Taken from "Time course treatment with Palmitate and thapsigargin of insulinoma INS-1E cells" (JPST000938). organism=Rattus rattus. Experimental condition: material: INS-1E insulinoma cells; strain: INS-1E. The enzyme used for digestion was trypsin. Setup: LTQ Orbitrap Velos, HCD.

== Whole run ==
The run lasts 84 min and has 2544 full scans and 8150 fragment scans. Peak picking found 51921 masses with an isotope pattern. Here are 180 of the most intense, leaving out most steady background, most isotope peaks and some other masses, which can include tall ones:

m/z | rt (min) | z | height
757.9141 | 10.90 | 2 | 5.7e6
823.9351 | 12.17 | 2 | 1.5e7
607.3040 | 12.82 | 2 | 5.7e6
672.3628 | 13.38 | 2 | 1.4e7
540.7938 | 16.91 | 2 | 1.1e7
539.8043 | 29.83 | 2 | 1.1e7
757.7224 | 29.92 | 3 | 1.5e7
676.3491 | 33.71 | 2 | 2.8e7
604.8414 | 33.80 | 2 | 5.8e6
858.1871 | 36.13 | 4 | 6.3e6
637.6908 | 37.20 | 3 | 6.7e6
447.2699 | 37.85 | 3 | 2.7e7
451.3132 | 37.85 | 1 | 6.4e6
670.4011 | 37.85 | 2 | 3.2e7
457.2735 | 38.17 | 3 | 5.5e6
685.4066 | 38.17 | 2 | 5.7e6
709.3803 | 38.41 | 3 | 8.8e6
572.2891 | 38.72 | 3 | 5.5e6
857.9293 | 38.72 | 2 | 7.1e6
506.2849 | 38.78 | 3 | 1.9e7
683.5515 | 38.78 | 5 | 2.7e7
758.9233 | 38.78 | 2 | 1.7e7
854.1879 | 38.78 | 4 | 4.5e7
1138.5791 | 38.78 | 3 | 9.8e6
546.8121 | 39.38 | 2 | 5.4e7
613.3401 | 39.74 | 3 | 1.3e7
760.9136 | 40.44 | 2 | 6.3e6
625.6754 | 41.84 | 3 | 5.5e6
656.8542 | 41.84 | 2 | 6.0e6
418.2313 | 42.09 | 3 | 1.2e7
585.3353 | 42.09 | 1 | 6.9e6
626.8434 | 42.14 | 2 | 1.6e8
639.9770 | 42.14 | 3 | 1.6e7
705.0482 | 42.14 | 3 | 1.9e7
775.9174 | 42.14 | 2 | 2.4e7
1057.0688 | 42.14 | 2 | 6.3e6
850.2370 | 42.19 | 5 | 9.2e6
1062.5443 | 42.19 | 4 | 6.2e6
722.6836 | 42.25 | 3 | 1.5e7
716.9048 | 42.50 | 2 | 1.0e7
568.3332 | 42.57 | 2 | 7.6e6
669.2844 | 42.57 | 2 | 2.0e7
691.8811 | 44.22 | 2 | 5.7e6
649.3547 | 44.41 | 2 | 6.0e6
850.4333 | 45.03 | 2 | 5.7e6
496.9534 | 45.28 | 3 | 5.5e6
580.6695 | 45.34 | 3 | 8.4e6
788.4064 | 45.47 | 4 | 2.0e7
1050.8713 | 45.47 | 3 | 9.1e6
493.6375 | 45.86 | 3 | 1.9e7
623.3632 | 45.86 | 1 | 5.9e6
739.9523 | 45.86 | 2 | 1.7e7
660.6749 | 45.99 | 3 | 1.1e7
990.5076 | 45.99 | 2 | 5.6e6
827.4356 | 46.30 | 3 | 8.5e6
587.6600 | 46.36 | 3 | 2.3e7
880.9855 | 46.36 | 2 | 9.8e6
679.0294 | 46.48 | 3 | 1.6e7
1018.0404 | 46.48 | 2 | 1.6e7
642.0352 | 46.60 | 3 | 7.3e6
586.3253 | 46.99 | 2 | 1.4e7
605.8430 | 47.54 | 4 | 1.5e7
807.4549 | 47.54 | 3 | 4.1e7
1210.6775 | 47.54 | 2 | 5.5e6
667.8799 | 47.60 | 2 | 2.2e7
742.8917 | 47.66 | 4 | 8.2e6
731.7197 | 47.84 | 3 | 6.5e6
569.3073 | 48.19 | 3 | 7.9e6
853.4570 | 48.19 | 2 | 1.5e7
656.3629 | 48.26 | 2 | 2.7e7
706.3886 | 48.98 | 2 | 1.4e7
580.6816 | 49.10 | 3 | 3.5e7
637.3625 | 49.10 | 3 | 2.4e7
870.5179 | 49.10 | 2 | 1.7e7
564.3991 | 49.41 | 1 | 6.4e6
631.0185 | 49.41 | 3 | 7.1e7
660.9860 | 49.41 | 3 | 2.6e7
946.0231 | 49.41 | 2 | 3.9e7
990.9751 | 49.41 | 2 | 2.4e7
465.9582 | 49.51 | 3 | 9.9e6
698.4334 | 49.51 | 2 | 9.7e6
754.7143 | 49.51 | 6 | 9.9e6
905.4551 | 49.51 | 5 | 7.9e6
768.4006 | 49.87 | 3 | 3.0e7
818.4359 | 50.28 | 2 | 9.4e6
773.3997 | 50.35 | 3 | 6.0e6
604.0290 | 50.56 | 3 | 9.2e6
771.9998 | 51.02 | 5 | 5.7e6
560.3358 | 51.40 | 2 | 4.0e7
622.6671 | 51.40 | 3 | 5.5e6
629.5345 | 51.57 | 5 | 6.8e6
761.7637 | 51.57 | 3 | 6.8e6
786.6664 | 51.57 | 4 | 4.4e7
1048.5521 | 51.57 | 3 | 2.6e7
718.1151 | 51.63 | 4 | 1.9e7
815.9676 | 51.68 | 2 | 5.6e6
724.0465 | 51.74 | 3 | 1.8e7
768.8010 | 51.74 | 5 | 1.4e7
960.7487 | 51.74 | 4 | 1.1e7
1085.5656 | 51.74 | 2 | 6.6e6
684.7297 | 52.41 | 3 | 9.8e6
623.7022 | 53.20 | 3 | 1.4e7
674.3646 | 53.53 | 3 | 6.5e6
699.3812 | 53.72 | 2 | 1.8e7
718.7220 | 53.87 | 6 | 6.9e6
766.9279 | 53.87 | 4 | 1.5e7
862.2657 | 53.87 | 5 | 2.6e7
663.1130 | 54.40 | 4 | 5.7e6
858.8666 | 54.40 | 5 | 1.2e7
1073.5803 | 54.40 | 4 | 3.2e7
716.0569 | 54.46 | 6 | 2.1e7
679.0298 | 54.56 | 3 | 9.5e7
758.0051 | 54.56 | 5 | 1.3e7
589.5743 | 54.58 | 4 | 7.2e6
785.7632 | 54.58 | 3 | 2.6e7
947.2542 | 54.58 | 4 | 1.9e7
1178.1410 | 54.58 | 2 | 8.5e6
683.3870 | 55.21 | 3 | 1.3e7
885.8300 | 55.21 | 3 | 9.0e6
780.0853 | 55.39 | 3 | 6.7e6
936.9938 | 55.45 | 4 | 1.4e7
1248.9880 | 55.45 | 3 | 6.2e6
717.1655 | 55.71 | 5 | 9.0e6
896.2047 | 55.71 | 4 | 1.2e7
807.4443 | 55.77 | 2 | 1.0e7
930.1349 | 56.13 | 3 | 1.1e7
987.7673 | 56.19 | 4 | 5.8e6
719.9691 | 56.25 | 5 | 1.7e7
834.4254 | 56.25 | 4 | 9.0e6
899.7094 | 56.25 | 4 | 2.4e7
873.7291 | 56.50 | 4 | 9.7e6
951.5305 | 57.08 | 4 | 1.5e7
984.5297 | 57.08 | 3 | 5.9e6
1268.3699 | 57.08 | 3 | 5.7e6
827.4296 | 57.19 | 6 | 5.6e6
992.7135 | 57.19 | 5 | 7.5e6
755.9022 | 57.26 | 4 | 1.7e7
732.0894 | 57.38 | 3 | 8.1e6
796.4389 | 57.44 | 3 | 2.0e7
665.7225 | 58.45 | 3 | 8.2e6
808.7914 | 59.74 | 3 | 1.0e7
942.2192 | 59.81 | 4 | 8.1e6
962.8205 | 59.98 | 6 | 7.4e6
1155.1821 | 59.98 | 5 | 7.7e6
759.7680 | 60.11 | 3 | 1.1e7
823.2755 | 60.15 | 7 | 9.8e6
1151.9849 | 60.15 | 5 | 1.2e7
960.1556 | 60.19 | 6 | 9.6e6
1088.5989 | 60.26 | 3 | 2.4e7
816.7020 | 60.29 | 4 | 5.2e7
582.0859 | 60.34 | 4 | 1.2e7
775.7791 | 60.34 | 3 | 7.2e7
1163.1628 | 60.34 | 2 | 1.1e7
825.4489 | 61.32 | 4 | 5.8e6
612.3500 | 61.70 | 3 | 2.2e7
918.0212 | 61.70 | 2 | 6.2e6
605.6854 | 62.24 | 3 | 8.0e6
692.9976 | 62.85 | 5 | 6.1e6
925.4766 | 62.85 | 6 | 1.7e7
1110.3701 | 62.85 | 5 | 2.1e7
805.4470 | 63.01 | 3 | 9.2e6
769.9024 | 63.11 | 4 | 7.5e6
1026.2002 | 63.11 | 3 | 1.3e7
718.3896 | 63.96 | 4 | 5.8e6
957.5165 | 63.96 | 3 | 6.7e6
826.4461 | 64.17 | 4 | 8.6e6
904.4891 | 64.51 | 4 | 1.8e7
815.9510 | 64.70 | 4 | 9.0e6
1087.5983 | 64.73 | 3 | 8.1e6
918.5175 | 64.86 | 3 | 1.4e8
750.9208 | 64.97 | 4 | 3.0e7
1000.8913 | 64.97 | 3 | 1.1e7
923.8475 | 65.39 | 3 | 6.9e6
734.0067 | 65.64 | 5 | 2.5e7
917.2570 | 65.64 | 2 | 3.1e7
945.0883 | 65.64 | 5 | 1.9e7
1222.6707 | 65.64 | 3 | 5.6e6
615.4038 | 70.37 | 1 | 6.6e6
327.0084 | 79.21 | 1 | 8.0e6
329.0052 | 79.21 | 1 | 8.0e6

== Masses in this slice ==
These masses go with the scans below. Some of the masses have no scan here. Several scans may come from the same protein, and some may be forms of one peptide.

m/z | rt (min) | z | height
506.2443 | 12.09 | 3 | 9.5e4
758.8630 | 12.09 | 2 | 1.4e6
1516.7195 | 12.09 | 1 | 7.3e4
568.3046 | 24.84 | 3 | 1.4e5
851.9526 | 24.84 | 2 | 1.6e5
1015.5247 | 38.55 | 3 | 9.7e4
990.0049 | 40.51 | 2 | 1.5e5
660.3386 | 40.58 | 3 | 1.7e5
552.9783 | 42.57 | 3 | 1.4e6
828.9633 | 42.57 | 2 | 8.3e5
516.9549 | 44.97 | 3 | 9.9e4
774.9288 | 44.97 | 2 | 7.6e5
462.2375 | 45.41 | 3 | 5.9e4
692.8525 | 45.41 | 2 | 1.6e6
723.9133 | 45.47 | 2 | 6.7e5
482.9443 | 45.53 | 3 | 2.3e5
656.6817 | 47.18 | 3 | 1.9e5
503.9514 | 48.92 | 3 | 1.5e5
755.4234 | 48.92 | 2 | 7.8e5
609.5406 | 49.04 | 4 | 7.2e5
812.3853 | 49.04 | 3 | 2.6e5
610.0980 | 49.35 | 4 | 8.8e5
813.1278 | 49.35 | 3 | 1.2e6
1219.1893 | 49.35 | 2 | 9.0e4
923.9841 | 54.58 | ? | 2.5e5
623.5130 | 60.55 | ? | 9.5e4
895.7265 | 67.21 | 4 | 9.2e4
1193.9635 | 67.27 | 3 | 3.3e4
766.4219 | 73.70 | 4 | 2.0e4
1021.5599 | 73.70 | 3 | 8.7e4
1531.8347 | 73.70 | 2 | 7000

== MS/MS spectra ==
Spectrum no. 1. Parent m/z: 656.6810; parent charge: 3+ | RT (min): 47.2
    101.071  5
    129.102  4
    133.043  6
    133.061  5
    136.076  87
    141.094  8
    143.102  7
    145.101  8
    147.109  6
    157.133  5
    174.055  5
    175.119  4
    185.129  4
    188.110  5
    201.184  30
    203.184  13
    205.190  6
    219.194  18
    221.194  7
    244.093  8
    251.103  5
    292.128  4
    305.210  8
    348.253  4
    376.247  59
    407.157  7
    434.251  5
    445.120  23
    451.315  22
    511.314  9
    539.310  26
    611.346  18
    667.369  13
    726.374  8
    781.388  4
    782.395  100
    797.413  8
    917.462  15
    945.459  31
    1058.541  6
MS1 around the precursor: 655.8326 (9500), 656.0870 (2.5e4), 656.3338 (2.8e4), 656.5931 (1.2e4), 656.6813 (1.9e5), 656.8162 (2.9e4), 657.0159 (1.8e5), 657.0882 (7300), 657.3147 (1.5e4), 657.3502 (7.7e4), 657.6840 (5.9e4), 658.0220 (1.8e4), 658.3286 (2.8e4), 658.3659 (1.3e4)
Peptide call: [iTRAQ8plex]-AYQDYILADC[Carbamidomethyl]K[iTRAQ8plex] - 0.99
Source protein: SHC SH2 domain-binding protein 1 (Shcbp1, A0A0G2K2J0, Rattus norvegicus)
Fragment annotation: y1 (451.315), y2 (611.346), y3 (726.374), y4 (797.413), b1 (376.247), b2 (539.310), b3 (667.369), b4 (782.395), b5 (945.459), b6 (1058.541), a1 (348.253), a2 (511.314), a5 (917.462), int. LA-CO (157.133), int. LA (185.129), int. QD (244.093), int. YQ (292.128), int. YQD (407.157), imm(Q) (101.071), imm(C(cam)) (133.043), imm(Y) (136.076), cleaved tag (305.210)

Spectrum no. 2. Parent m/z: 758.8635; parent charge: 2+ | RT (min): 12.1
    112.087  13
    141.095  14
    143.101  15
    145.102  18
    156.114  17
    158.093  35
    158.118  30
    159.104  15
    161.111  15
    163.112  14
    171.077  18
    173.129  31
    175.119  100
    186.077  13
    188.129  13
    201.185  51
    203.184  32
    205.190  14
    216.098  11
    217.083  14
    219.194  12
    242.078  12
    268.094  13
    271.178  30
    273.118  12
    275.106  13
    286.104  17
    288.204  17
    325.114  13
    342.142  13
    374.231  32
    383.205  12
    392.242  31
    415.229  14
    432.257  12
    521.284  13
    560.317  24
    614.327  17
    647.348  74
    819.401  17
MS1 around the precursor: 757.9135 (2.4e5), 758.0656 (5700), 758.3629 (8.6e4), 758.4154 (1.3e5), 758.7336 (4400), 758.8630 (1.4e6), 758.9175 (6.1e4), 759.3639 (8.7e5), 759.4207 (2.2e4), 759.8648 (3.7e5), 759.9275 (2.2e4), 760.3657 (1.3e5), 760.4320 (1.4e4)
Peptide call: [iTRAQ8plex]-SESM[Oxidation]DSGAGSIR - 0.99
Source protein: ATPase inhibitor, mitochondrial (Atp5if1, Q03344, Rattus norvegicus)
Fragment annotation: y1 (175.119), y2 (288.204), y4 (432.257), y6 (560.317), y7 (647.348), b1 (392.242), b2 (521.284), y1-NH3 (158.093), y2-NH3 (271.178), y4-NH3 (415.229), int. SGA (216.098), int. SGAG (273.118), imm(R-NH3) (112.087)

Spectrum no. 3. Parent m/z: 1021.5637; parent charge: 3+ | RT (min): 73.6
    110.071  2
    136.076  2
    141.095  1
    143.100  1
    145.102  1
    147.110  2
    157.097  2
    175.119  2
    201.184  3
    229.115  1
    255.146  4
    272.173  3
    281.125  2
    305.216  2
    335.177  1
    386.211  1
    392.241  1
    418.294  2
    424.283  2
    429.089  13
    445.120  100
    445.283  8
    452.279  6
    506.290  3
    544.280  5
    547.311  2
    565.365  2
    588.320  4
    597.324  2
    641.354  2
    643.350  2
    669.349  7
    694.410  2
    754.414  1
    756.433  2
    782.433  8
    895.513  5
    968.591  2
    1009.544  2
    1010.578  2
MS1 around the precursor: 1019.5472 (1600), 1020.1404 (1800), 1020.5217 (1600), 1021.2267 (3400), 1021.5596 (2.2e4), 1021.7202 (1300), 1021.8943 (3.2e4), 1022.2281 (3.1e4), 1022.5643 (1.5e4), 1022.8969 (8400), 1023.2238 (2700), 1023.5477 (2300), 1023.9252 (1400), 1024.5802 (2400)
Peptide call: [iTRAQ8plex]-SNYLLNTTIAGVEEADVVLLVGTNPR - 0.99
Source protein: NADH-ubiquinone oxidoreductase 75 kDa subunit, mitochondrial (Ndufs1, Q66HF1, Rattus norvegicus)
Fragment annotation: y1 (175.119), y2 (272.173), y3 (386.211), y5 (544.280), y6 (643.350), y7 (756.433), y9 (968.591), b1 (392.241), b2 (506.290), b3 (669.349), b4 (782.433), b5 (895.513), b6 (1009.544), y2-NH3 (255.146), a3 (641.354), imm(Y) (136.076), cleaved tag (305.216)

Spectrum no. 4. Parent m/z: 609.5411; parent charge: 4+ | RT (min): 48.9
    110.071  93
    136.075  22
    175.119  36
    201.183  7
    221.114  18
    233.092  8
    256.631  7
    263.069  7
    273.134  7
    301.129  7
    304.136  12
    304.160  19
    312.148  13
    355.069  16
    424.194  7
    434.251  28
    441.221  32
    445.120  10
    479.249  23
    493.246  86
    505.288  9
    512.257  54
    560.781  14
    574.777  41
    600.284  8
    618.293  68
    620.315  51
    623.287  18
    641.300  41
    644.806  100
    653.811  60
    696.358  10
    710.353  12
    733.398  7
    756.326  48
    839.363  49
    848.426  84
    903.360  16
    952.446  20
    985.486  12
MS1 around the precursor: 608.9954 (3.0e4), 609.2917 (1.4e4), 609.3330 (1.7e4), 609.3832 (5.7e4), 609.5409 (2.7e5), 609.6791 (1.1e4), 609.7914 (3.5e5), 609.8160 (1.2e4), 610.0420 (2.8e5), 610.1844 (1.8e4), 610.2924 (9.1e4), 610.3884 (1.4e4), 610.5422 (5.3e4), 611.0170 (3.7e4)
Peptide call: [iTRAQ8plex]-EADLDHYSAIIM[Oxidation]DEAHER - 0.99
Source protein: RNA helicase (Dhx38, D4A321, Rattus norvegicus)
Fragment annotation: y1 (175.119), y2 (304.160), y3 (441.221), y3²⁺ (221.114), y4 (512.257), y4²⁺ (256.631), y5 (641.300), y6 (756.326), y7 (903.360), b1 (434.251), b2 (505.288), b3 (620.315), b4 (733.398), b5 (848.426), b6 (985.486), b6²⁺ (493.246), b7²⁺ (574.777), b8²⁺ (618.293), b9²⁺ (653.811), b10²⁺ (710.353), y3-NH3 (424.194), y5-H2O (623.287), y5-H2O²⁺ (312.148), y7-CH4SO (839.363), y8-CH4SO (952.446), b9-H2O²⁺ (644.806), int. M[Oxidation]D (263.069), int. HY-CO (273.134), int. HY (301.129), imm(H) (110.071), imm(Y) (136.075)

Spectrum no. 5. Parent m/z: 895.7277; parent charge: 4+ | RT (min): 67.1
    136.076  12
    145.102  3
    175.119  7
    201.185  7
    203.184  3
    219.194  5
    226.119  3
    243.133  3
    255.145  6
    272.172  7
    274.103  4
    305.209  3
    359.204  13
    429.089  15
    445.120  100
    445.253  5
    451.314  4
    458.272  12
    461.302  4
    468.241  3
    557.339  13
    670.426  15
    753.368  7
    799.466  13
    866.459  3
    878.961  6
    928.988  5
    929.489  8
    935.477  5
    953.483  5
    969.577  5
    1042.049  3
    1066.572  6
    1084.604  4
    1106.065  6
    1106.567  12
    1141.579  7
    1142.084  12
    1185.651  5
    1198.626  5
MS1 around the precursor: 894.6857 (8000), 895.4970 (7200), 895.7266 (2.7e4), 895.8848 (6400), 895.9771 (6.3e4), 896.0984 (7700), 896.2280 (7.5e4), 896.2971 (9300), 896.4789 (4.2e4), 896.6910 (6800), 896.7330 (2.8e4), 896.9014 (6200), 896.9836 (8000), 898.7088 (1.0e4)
Peptide call: [iTRAQ8plex]-TW[Dioxidation]ELSLYELQRTPQEAITDGLEIVVSPR - 0.85
Source protein: E3 ubiquitin-protein ligase RING2 (Rnf2, Q4KLY4, Rattus norvegicus)
Fragment annotation: y1 (175.119), y2 (272.172), y3 (359.204), y4 (458.272), y5 (557.339), y6 (670.426), y7 (799.466), y9 (969.577), y10 (1084.604), y11 (1185.651), b3 (753.368), b4 (866.459), b5 (953.483), b6 (1066.572), b12²⁺ (928.988), b15²⁺ (1106.065), b16²⁺ (1141.579), y2-NH3 (255.145), b5-H2O (935.477), int. PQ (226.119), int. EL (243.133), int. TDG (274.103), imm(Y) (136.076), cleaved tag (305.209), b12²⁺ 13C (929.489), b15²⁺ 13C (1106.567), b16²⁺ 13C (1142.084)

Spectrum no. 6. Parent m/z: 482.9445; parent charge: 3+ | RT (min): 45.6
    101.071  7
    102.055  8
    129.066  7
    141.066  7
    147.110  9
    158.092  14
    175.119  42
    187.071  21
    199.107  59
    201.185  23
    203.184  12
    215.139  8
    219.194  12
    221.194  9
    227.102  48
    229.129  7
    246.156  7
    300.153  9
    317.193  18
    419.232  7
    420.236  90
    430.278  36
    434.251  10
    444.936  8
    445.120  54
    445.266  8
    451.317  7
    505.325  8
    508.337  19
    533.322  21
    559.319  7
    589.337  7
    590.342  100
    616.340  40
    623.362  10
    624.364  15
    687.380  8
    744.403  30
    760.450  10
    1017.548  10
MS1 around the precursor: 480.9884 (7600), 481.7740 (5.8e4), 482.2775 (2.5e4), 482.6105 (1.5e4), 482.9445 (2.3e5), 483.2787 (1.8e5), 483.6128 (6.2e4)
Peptide call: [iTRAQ8plex]-DLGLGAGELAAR - 0.99
Source protein: RCG49430 (Pcdhb7, A6J363, Rattus norvegicus)
Fragment annotation: y1 (175.119), y2 (246.156), y3 (317.193), y4 (430.278), y5 (559.319), y6 (616.340), y7 (687.380), y8 (744.403), b1 (420.236), b2 (533.322), b3 (590.342), b5 (760.450), b8 (1017.548), y1-NH3 (158.092), y2-NH3 (229.129), a2 (505.325), int. GA-CO (101.071), int. GA (129.066), int. GE (187.071), int. GEL (300.153), imm(E) (102.055)

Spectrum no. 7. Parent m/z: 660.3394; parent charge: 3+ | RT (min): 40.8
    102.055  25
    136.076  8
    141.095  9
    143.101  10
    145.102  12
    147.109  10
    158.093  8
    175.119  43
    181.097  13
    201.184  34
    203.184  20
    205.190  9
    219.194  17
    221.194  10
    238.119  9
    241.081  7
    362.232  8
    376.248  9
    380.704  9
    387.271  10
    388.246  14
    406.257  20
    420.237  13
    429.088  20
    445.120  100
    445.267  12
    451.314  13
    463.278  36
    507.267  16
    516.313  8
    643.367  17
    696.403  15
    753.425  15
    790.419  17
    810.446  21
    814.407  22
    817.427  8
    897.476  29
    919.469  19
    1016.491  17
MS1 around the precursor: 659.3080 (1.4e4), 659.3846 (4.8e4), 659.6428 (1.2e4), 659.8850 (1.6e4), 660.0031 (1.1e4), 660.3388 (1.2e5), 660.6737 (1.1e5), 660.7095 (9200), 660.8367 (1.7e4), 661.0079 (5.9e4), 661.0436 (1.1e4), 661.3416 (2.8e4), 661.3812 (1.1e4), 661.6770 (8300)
Peptide call: [iTRAQ8plex]-TGPTEEVSGGPM[Oxidation]EVLR - 0.99
Source protein: Family with sequence similarity 83, member H (Fam83h, A0A0G2K8J4, Rattus norvegicus)
Fragment annotation: y1 (175.119), y3 (387.271), y4 (516.313), y6²⁺ (380.704), y7 (817.427), b1 (406.257), b2 (463.278), b5 (790.419), b6 (919.469), y1-NH3 (158.093), y6-CH4SO (696.403), y7-CH4SO (753.425), y8-CH4SO (810.446), y9-CH4SO (897.476), b2-H2O (445.267), b4-H2O (643.367), imm(E) (102.055)

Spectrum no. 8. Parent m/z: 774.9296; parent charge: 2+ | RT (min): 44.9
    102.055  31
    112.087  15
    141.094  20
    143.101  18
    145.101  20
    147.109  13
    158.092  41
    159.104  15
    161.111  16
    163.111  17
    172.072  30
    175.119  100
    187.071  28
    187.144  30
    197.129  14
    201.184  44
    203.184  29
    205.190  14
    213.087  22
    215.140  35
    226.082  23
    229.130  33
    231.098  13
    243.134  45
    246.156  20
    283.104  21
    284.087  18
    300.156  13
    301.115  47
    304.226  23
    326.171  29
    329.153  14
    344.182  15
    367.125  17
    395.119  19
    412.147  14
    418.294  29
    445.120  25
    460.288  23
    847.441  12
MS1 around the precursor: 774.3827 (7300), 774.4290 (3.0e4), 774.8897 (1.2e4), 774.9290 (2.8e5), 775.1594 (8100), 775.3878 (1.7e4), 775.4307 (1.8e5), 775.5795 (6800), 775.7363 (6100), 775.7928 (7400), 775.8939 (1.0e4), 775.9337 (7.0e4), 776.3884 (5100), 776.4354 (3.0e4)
Peptide call: [iTRAQ8plex]-LENGEIETIAR - 0.99
Source protein: Adipocyte plasma membrane-associated protein (Apmap, Q7TP48, Rattus norvegicus)
Fragment annotation: y1 (175.119), y2 (246.156), y4 (460.288), b1 (418.294), b5 (847.441), y1-NH3 (158.092), y2-NH3 (229.130), int. ENG-H2O (283.104), int. GEI (300.156), int. ENG (301.115), int. IET-H2O (326.171), int. IET (344.182), imm(E) (102.055), imm(R-NH3) (112.087)

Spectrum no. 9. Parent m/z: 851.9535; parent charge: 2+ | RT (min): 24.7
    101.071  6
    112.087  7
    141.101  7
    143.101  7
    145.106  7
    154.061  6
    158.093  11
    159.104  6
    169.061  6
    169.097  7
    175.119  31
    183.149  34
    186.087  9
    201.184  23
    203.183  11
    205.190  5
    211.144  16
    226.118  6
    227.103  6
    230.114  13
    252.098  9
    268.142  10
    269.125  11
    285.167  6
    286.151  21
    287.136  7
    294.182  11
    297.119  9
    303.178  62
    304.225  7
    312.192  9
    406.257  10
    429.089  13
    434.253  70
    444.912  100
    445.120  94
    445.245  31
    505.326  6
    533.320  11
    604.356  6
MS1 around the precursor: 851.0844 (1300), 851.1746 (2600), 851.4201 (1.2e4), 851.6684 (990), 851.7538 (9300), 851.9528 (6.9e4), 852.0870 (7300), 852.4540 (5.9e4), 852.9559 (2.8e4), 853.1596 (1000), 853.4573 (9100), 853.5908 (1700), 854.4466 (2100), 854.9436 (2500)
Peptide call: [iTRAQ8plex]-EVAPITQGQGDQR - 0.90
Source protein: Plexin-A1 (Plxna1, A0A8I6AGW9, Rattus norvegicus)
Fragment annotation: y1 (175.119), y2 (303.178), b1 (434.253), b2 (533.320), b3 (604.356), y1-NH3 (158.093), y2-H2O (285.167), y2-NH3 (286.151), a1 (406.257), a2 (505.326), int. TQG-H2O (269.125), int. TQG (287.136), int. PIT-H2O (294.182), int. PIT (312.192), imm(Q) (101.071), imm(R-NH3) (112.087)

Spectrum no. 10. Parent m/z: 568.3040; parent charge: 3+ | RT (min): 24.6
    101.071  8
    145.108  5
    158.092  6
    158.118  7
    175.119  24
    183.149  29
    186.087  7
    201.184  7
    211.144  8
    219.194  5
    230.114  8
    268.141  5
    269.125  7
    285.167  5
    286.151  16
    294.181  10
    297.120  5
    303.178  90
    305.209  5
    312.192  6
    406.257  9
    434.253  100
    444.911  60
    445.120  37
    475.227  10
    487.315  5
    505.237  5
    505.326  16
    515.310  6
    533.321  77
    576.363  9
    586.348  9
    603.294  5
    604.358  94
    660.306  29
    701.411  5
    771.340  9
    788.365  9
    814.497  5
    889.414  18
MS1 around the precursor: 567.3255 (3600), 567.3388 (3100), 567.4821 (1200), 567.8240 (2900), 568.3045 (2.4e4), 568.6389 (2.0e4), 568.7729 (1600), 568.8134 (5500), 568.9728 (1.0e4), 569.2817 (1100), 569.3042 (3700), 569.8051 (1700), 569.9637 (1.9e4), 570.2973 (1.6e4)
Same neutral mass as scan 9, at another charge and at about the same time. Recurring here: scan 9's b1, b2, b3, y1 and y2.
Peptide call: [iTRAQ8plex]-EVAPITQGQGDQR - 0.99
Source protein: Plexin-A1 (Plxna1, A0A8I6AGW9, Rattus norvegicus)
Fragment annotation: y1 (175.119), y2 (303.178), y4 (475.227), y6 (660.306), y7 (788.365), y8 (889.414), b1 (434.253), b2 (533.321), b3 (604.358), b4 (701.411), b5 (814.497), y1-NH3 (158.092), y2-H2O (285.167), y2-NH3 (286.151), y7-NH3 (771.340), b2-H2O (515.310), b3-H2O (586.348), a1 (406.257), a2 (505.326), a3 (576.363), int. PI-CO (183.149), int. QG (186.087), int. PI (211.144), int. TQ (230.114), int. PIT-H2O (294.181), int. PIT (312.192), imm(Q) (101.071), cleaved tag (305.209)

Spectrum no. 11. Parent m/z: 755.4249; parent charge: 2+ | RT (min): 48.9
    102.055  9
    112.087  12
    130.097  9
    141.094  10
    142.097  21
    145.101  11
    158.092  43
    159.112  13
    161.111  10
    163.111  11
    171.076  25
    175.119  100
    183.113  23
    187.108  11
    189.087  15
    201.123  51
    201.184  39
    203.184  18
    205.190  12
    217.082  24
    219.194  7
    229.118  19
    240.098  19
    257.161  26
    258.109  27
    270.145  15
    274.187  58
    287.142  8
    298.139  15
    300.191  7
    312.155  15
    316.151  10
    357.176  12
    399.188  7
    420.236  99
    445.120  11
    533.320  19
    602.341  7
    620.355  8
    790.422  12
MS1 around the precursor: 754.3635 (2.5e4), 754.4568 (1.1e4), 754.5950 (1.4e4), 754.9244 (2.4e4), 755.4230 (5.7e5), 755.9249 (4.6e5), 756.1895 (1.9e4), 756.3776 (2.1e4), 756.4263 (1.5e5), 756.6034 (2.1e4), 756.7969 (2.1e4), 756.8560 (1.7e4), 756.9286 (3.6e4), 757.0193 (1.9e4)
Peptide call: [iTRAQ8plex]-DLSTSVLSEVR - 0.99
Source protein: Immunity-related GTPase family M protein (Irgm, Q6AYC2, Rattus norvegicus)
Fragment annotation: y1 (175.119), y2 (274.187), b1 (420.236), b2 (533.320), b3 (620.355), y1-NH3 (158.092), y2-NH3 (257.161), b3-H2O (602.341), b5-H2O (790.422), int. SV-CO (159.112), int. ST-H2O (171.076), int. LS-H2O (183.113), int. SV (187.108), int. ST (189.087), int. LS (201.123), int. SE (217.082), int. EV (229.118), int. SEV-H2O (298.139), int. SVL (300.191), int. SEV (316.151), imm(E) (102.055), imm(R-NH3) (112.087)

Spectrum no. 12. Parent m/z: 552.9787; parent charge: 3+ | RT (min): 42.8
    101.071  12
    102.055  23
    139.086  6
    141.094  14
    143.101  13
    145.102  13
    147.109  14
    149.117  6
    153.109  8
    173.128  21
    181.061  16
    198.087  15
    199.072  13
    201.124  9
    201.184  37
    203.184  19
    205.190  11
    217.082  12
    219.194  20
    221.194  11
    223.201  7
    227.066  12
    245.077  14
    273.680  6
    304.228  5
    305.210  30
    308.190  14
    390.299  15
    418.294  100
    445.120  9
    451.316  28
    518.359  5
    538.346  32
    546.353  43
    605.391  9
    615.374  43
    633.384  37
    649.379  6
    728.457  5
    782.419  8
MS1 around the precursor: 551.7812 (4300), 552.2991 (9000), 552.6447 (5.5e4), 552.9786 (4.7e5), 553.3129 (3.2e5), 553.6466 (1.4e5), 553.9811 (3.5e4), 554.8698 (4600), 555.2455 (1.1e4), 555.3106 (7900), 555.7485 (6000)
Peptide call: [iTRAQ8plex]-IQSLEDESK[iTRAQ8plex] - 0.99
Source protein: Melanoma inhibitory activity protein 2 (Mia2, A0A8I5ZSK4, Rattus norvegicus)
Fragment annotation: y1 (451.316), y2 (538.346), y4 (782.419), b1 (418.294), b2 (546.353), b3 (633.384), y3-H2O (649.379), b3-H2O (615.374), b4-H2O (728.457), a1 (390.299), a2 (518.359), a3 (605.391), int. SL-CO (173.128), int. ES-H2O (199.072), int. SL (201.124), int. ES (217.082), int. ED-H2O (227.066), int. ED (245.077), imm(Q) (101.071), imm(E) (102.055), cleaved tag (305.210)

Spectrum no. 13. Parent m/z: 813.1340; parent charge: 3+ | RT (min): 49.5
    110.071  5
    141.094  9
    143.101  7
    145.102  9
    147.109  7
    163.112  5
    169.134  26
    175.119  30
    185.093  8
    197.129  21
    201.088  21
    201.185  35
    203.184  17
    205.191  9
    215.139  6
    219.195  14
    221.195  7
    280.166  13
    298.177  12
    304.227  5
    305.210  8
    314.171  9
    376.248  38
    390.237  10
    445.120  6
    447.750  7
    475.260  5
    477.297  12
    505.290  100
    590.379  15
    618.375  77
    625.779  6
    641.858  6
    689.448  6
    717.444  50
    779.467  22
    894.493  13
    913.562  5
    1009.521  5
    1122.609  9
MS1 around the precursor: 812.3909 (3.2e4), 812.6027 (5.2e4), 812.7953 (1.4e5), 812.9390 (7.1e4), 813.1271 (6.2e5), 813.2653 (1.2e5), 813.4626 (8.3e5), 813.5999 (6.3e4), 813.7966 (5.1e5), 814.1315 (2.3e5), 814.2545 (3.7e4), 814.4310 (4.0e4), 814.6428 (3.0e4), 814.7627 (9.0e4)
Peptide call: [iTRAQ8plex]-AEIVPVTTTVLDDK[iTRAQ8plex]GDR - 0.90
Source protein: 3-ketoacyl-CoA thiolase A, peroxisomal (Acaa1a, P21775, Rattus norvegicus) (or a close relative)
Fragment annotation: y1 (175.119), y4 (779.467), y4²⁺ (390.237), y5 (894.493), y5²⁺ (447.750), y6 (1009.521), y7 (1122.609), b1 (376.248), b2 (505.290), b3 (618.375), b4 (717.444), b6 (913.562), a2 (477.297), a3 (590.379), a4 (689.448), int. VP-CO (169.134), int. VP (197.129), int. PVT-H2O (280.166), int. PVT (298.177), cleaved tag (305.210)

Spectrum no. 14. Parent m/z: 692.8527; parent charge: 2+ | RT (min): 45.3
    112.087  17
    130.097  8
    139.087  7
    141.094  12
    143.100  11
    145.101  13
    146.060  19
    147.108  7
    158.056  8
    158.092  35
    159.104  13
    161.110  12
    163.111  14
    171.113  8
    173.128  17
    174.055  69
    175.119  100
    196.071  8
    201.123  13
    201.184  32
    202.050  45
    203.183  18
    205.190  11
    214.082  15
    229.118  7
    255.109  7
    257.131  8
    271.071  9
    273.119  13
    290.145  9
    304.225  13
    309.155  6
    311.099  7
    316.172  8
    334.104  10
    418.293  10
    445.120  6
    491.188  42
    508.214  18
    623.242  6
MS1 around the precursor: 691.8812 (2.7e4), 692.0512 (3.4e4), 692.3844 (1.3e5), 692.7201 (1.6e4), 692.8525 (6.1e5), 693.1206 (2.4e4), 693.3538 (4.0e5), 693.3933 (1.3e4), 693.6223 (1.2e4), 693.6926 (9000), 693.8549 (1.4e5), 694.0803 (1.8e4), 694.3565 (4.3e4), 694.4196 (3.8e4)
Peptide call: [iTRAQ8plex]-LGSSLDW[Dioxidation]DR - 0.90
Source protein: Valine--tRNA ligase (Vars1, Q04462, Rattus norvegicus)
Fragment annotation: y1 (175.119), y2 (290.145), y3 (508.214), y4 (623.242), b1 (418.293), y1-NH3 (158.092), y2-NH3 (273.119), y3-NH3 (491.188), imm(R-NH3) (112.087)

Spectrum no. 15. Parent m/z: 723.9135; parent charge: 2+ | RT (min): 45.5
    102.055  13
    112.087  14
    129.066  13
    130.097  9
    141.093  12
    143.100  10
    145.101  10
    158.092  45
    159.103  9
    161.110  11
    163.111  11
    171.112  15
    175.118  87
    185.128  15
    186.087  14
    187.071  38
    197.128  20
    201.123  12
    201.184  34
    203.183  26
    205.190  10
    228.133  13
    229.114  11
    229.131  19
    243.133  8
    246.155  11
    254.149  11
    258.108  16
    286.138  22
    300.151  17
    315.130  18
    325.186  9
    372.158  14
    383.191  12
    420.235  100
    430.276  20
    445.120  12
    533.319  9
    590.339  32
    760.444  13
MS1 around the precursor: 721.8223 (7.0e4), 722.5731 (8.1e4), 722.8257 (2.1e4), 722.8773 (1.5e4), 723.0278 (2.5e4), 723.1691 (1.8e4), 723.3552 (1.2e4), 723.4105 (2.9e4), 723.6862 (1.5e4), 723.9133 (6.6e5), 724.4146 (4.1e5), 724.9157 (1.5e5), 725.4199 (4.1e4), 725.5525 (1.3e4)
Same neutral mass as scan 6, in a different charge state and at about the same time. The peaks in common include scan 6's b1, b2, b3, b5, y1, y2 and y4.
Peptide call: [iTRAQ8plex]-DLGLGAGELAAR - 0.99
Source protein: RCG49430 (Pcdhb7, A6J363, Rattus norvegicus)
Fragment annotation: y1 (175.118), y2 (246.155), y4 (430.276), b1 (420.235), b2 (533.319), b3 (590.339), b5 (760.444), y1-NH3 (158.092), y2-NH3 (229.131), int. GA (129.066), int. LG (171.112), int. LA (185.128), int. GAG (186.087), int. GE (187.071), int. GLG (228.133), int. EL (243.133), int. AGE (258.108), int. GEL (300.151), int. GAGE (315.130), imm(E) (102.055), imm(R-NH3) (112.087)

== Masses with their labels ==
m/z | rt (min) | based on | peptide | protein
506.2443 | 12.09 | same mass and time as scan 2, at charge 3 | [iTRAQ8plex]-SESM[Oxidation]DSGAGSIR | Atp5if1
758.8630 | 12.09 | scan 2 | [iTRAQ8plex]-SESM[Oxidation]DSGAGSIR | Atp5if1
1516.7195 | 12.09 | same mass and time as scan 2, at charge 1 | [iTRAQ8plex]-SESM[Oxidation]DSGAGSIR | Atp5if1
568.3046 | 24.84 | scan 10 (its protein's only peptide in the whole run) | [iTRAQ8plex]-EVAPITQGQGDQR | Plxna1 (rests on one peptide)
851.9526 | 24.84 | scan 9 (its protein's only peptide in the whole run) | [iTRAQ8plex]-EVAPITQGQGDQR | Plxna1 (rests on one peptide)
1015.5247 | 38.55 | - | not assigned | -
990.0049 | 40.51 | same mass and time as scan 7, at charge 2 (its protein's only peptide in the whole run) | [iTRAQ8plex]-TGPTEEVSGGPM[Oxidation]EVLR | Fam83h (rests on one peptide)
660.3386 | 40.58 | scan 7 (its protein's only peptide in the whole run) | [iTRAQ8plex]-TGPTEEVSGGPM[Oxidation]EVLR | Fam83h (rests on one peptide)
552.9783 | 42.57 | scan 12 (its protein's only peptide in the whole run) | [iTRAQ8plex]-IQSLEDESK[iTRAQ8plex] | Mia2 (rests on one peptide)
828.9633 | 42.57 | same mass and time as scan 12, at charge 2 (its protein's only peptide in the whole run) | [iTRAQ8plex]-IQSLEDESK[iTRAQ8plex] | Mia2 (rests on one peptide)
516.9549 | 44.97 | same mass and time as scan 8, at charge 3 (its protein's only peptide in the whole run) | [iTRAQ8plex]-LENGEIETIAR | Apmap (rests on one peptide)
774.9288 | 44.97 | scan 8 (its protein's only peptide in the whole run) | [iTRAQ8plex]-LENGEIETIAR | Apmap (rests on one peptide)
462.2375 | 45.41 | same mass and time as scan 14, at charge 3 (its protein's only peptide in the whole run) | [iTRAQ8plex]-LGSSLDW[Dioxidation]DR | Vars1 (rests on one peptide)
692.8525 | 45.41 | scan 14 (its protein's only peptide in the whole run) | [iTRAQ8plex]-LGSSLDW[Dioxidation]DR | Vars1 (rests on one peptide)
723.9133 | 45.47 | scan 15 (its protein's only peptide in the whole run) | [iTRAQ8plex]-DLGLGAGELAAR | Pcdhb7 (rests on one peptide)
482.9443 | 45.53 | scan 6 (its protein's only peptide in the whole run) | [iTRAQ8plex]-DLGLGAGELAAR | Pcdhb7 (rests on one peptide)
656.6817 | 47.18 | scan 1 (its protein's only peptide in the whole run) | [iTRAQ8plex]-AYQDYILADC[Carbamidomethyl]K[iTRAQ8plex] | Shcbp1 (rests on one peptide)
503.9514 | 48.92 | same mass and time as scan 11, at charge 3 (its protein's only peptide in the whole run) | [iTRAQ8plex]-DLSTSVLSEVR | Irgm (rests on one peptide)
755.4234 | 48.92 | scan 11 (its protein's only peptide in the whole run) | [iTRAQ8plex]-DLSTSVLSEVR | Irgm (rests on one peptide)
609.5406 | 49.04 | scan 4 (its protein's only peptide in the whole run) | [iTRAQ8plex]-EADLDHYSAIIM[Oxidation]DEAHER | Dhx38 (rests on one peptide)
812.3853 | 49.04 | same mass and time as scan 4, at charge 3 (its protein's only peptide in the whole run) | [iTRAQ8plex]-EADLDHYSAIIM[Oxidation]DEAHER | Dhx38 (rests on one peptide)
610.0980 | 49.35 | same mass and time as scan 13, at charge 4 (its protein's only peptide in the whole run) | [iTRAQ8plex]-AEIVPVTTTVLDDK[iTRAQ8plex]GDR | Acaa1a (or a close relative) (rests on one peptide)
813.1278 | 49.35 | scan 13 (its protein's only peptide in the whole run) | [iTRAQ8plex]-AEIVPVTTTVLDDK[iTRAQ8plex]GDR | Acaa1a (or a close relative) (rests on one peptide)
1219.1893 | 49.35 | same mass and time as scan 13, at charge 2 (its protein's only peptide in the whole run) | [iTRAQ8plex]-AEIVPVTTTVLDDK[iTRAQ8plex]GDR | Acaa1a (or a close relative) (rests on one peptide)
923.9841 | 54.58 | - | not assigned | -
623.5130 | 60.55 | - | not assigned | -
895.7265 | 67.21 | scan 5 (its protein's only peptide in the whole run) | [iTRAQ8plex]-TW[Dioxidation]ELSLYELQRTPQEAITDGLEIVVSPR | Rnf2 (rests on one peptide)
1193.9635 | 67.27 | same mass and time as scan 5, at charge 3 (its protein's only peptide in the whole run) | [iTRAQ8plex]-TW[Dioxidation]ELSLYELQRTPQEAITDGLEIVVSPR | Rnf2 (rests on one peptide)
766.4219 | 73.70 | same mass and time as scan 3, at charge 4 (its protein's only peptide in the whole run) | [iTRAQ8plex]-SNYLLNTTIAGVEEADVVLLVGTNPR | Ndufs1 (rests on one peptide)
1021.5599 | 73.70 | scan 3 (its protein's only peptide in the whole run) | [iTRAQ8plex]-SNYLLNTTIAGVEEADVVLLVGTNPR | Ndufs1 (rests on one peptide)
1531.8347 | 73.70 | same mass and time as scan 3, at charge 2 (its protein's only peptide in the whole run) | [iTRAQ8plex]-SNYLLNTTIAGVEEADVVLLVGTNPR | Ndufs1 (rests on one peptide)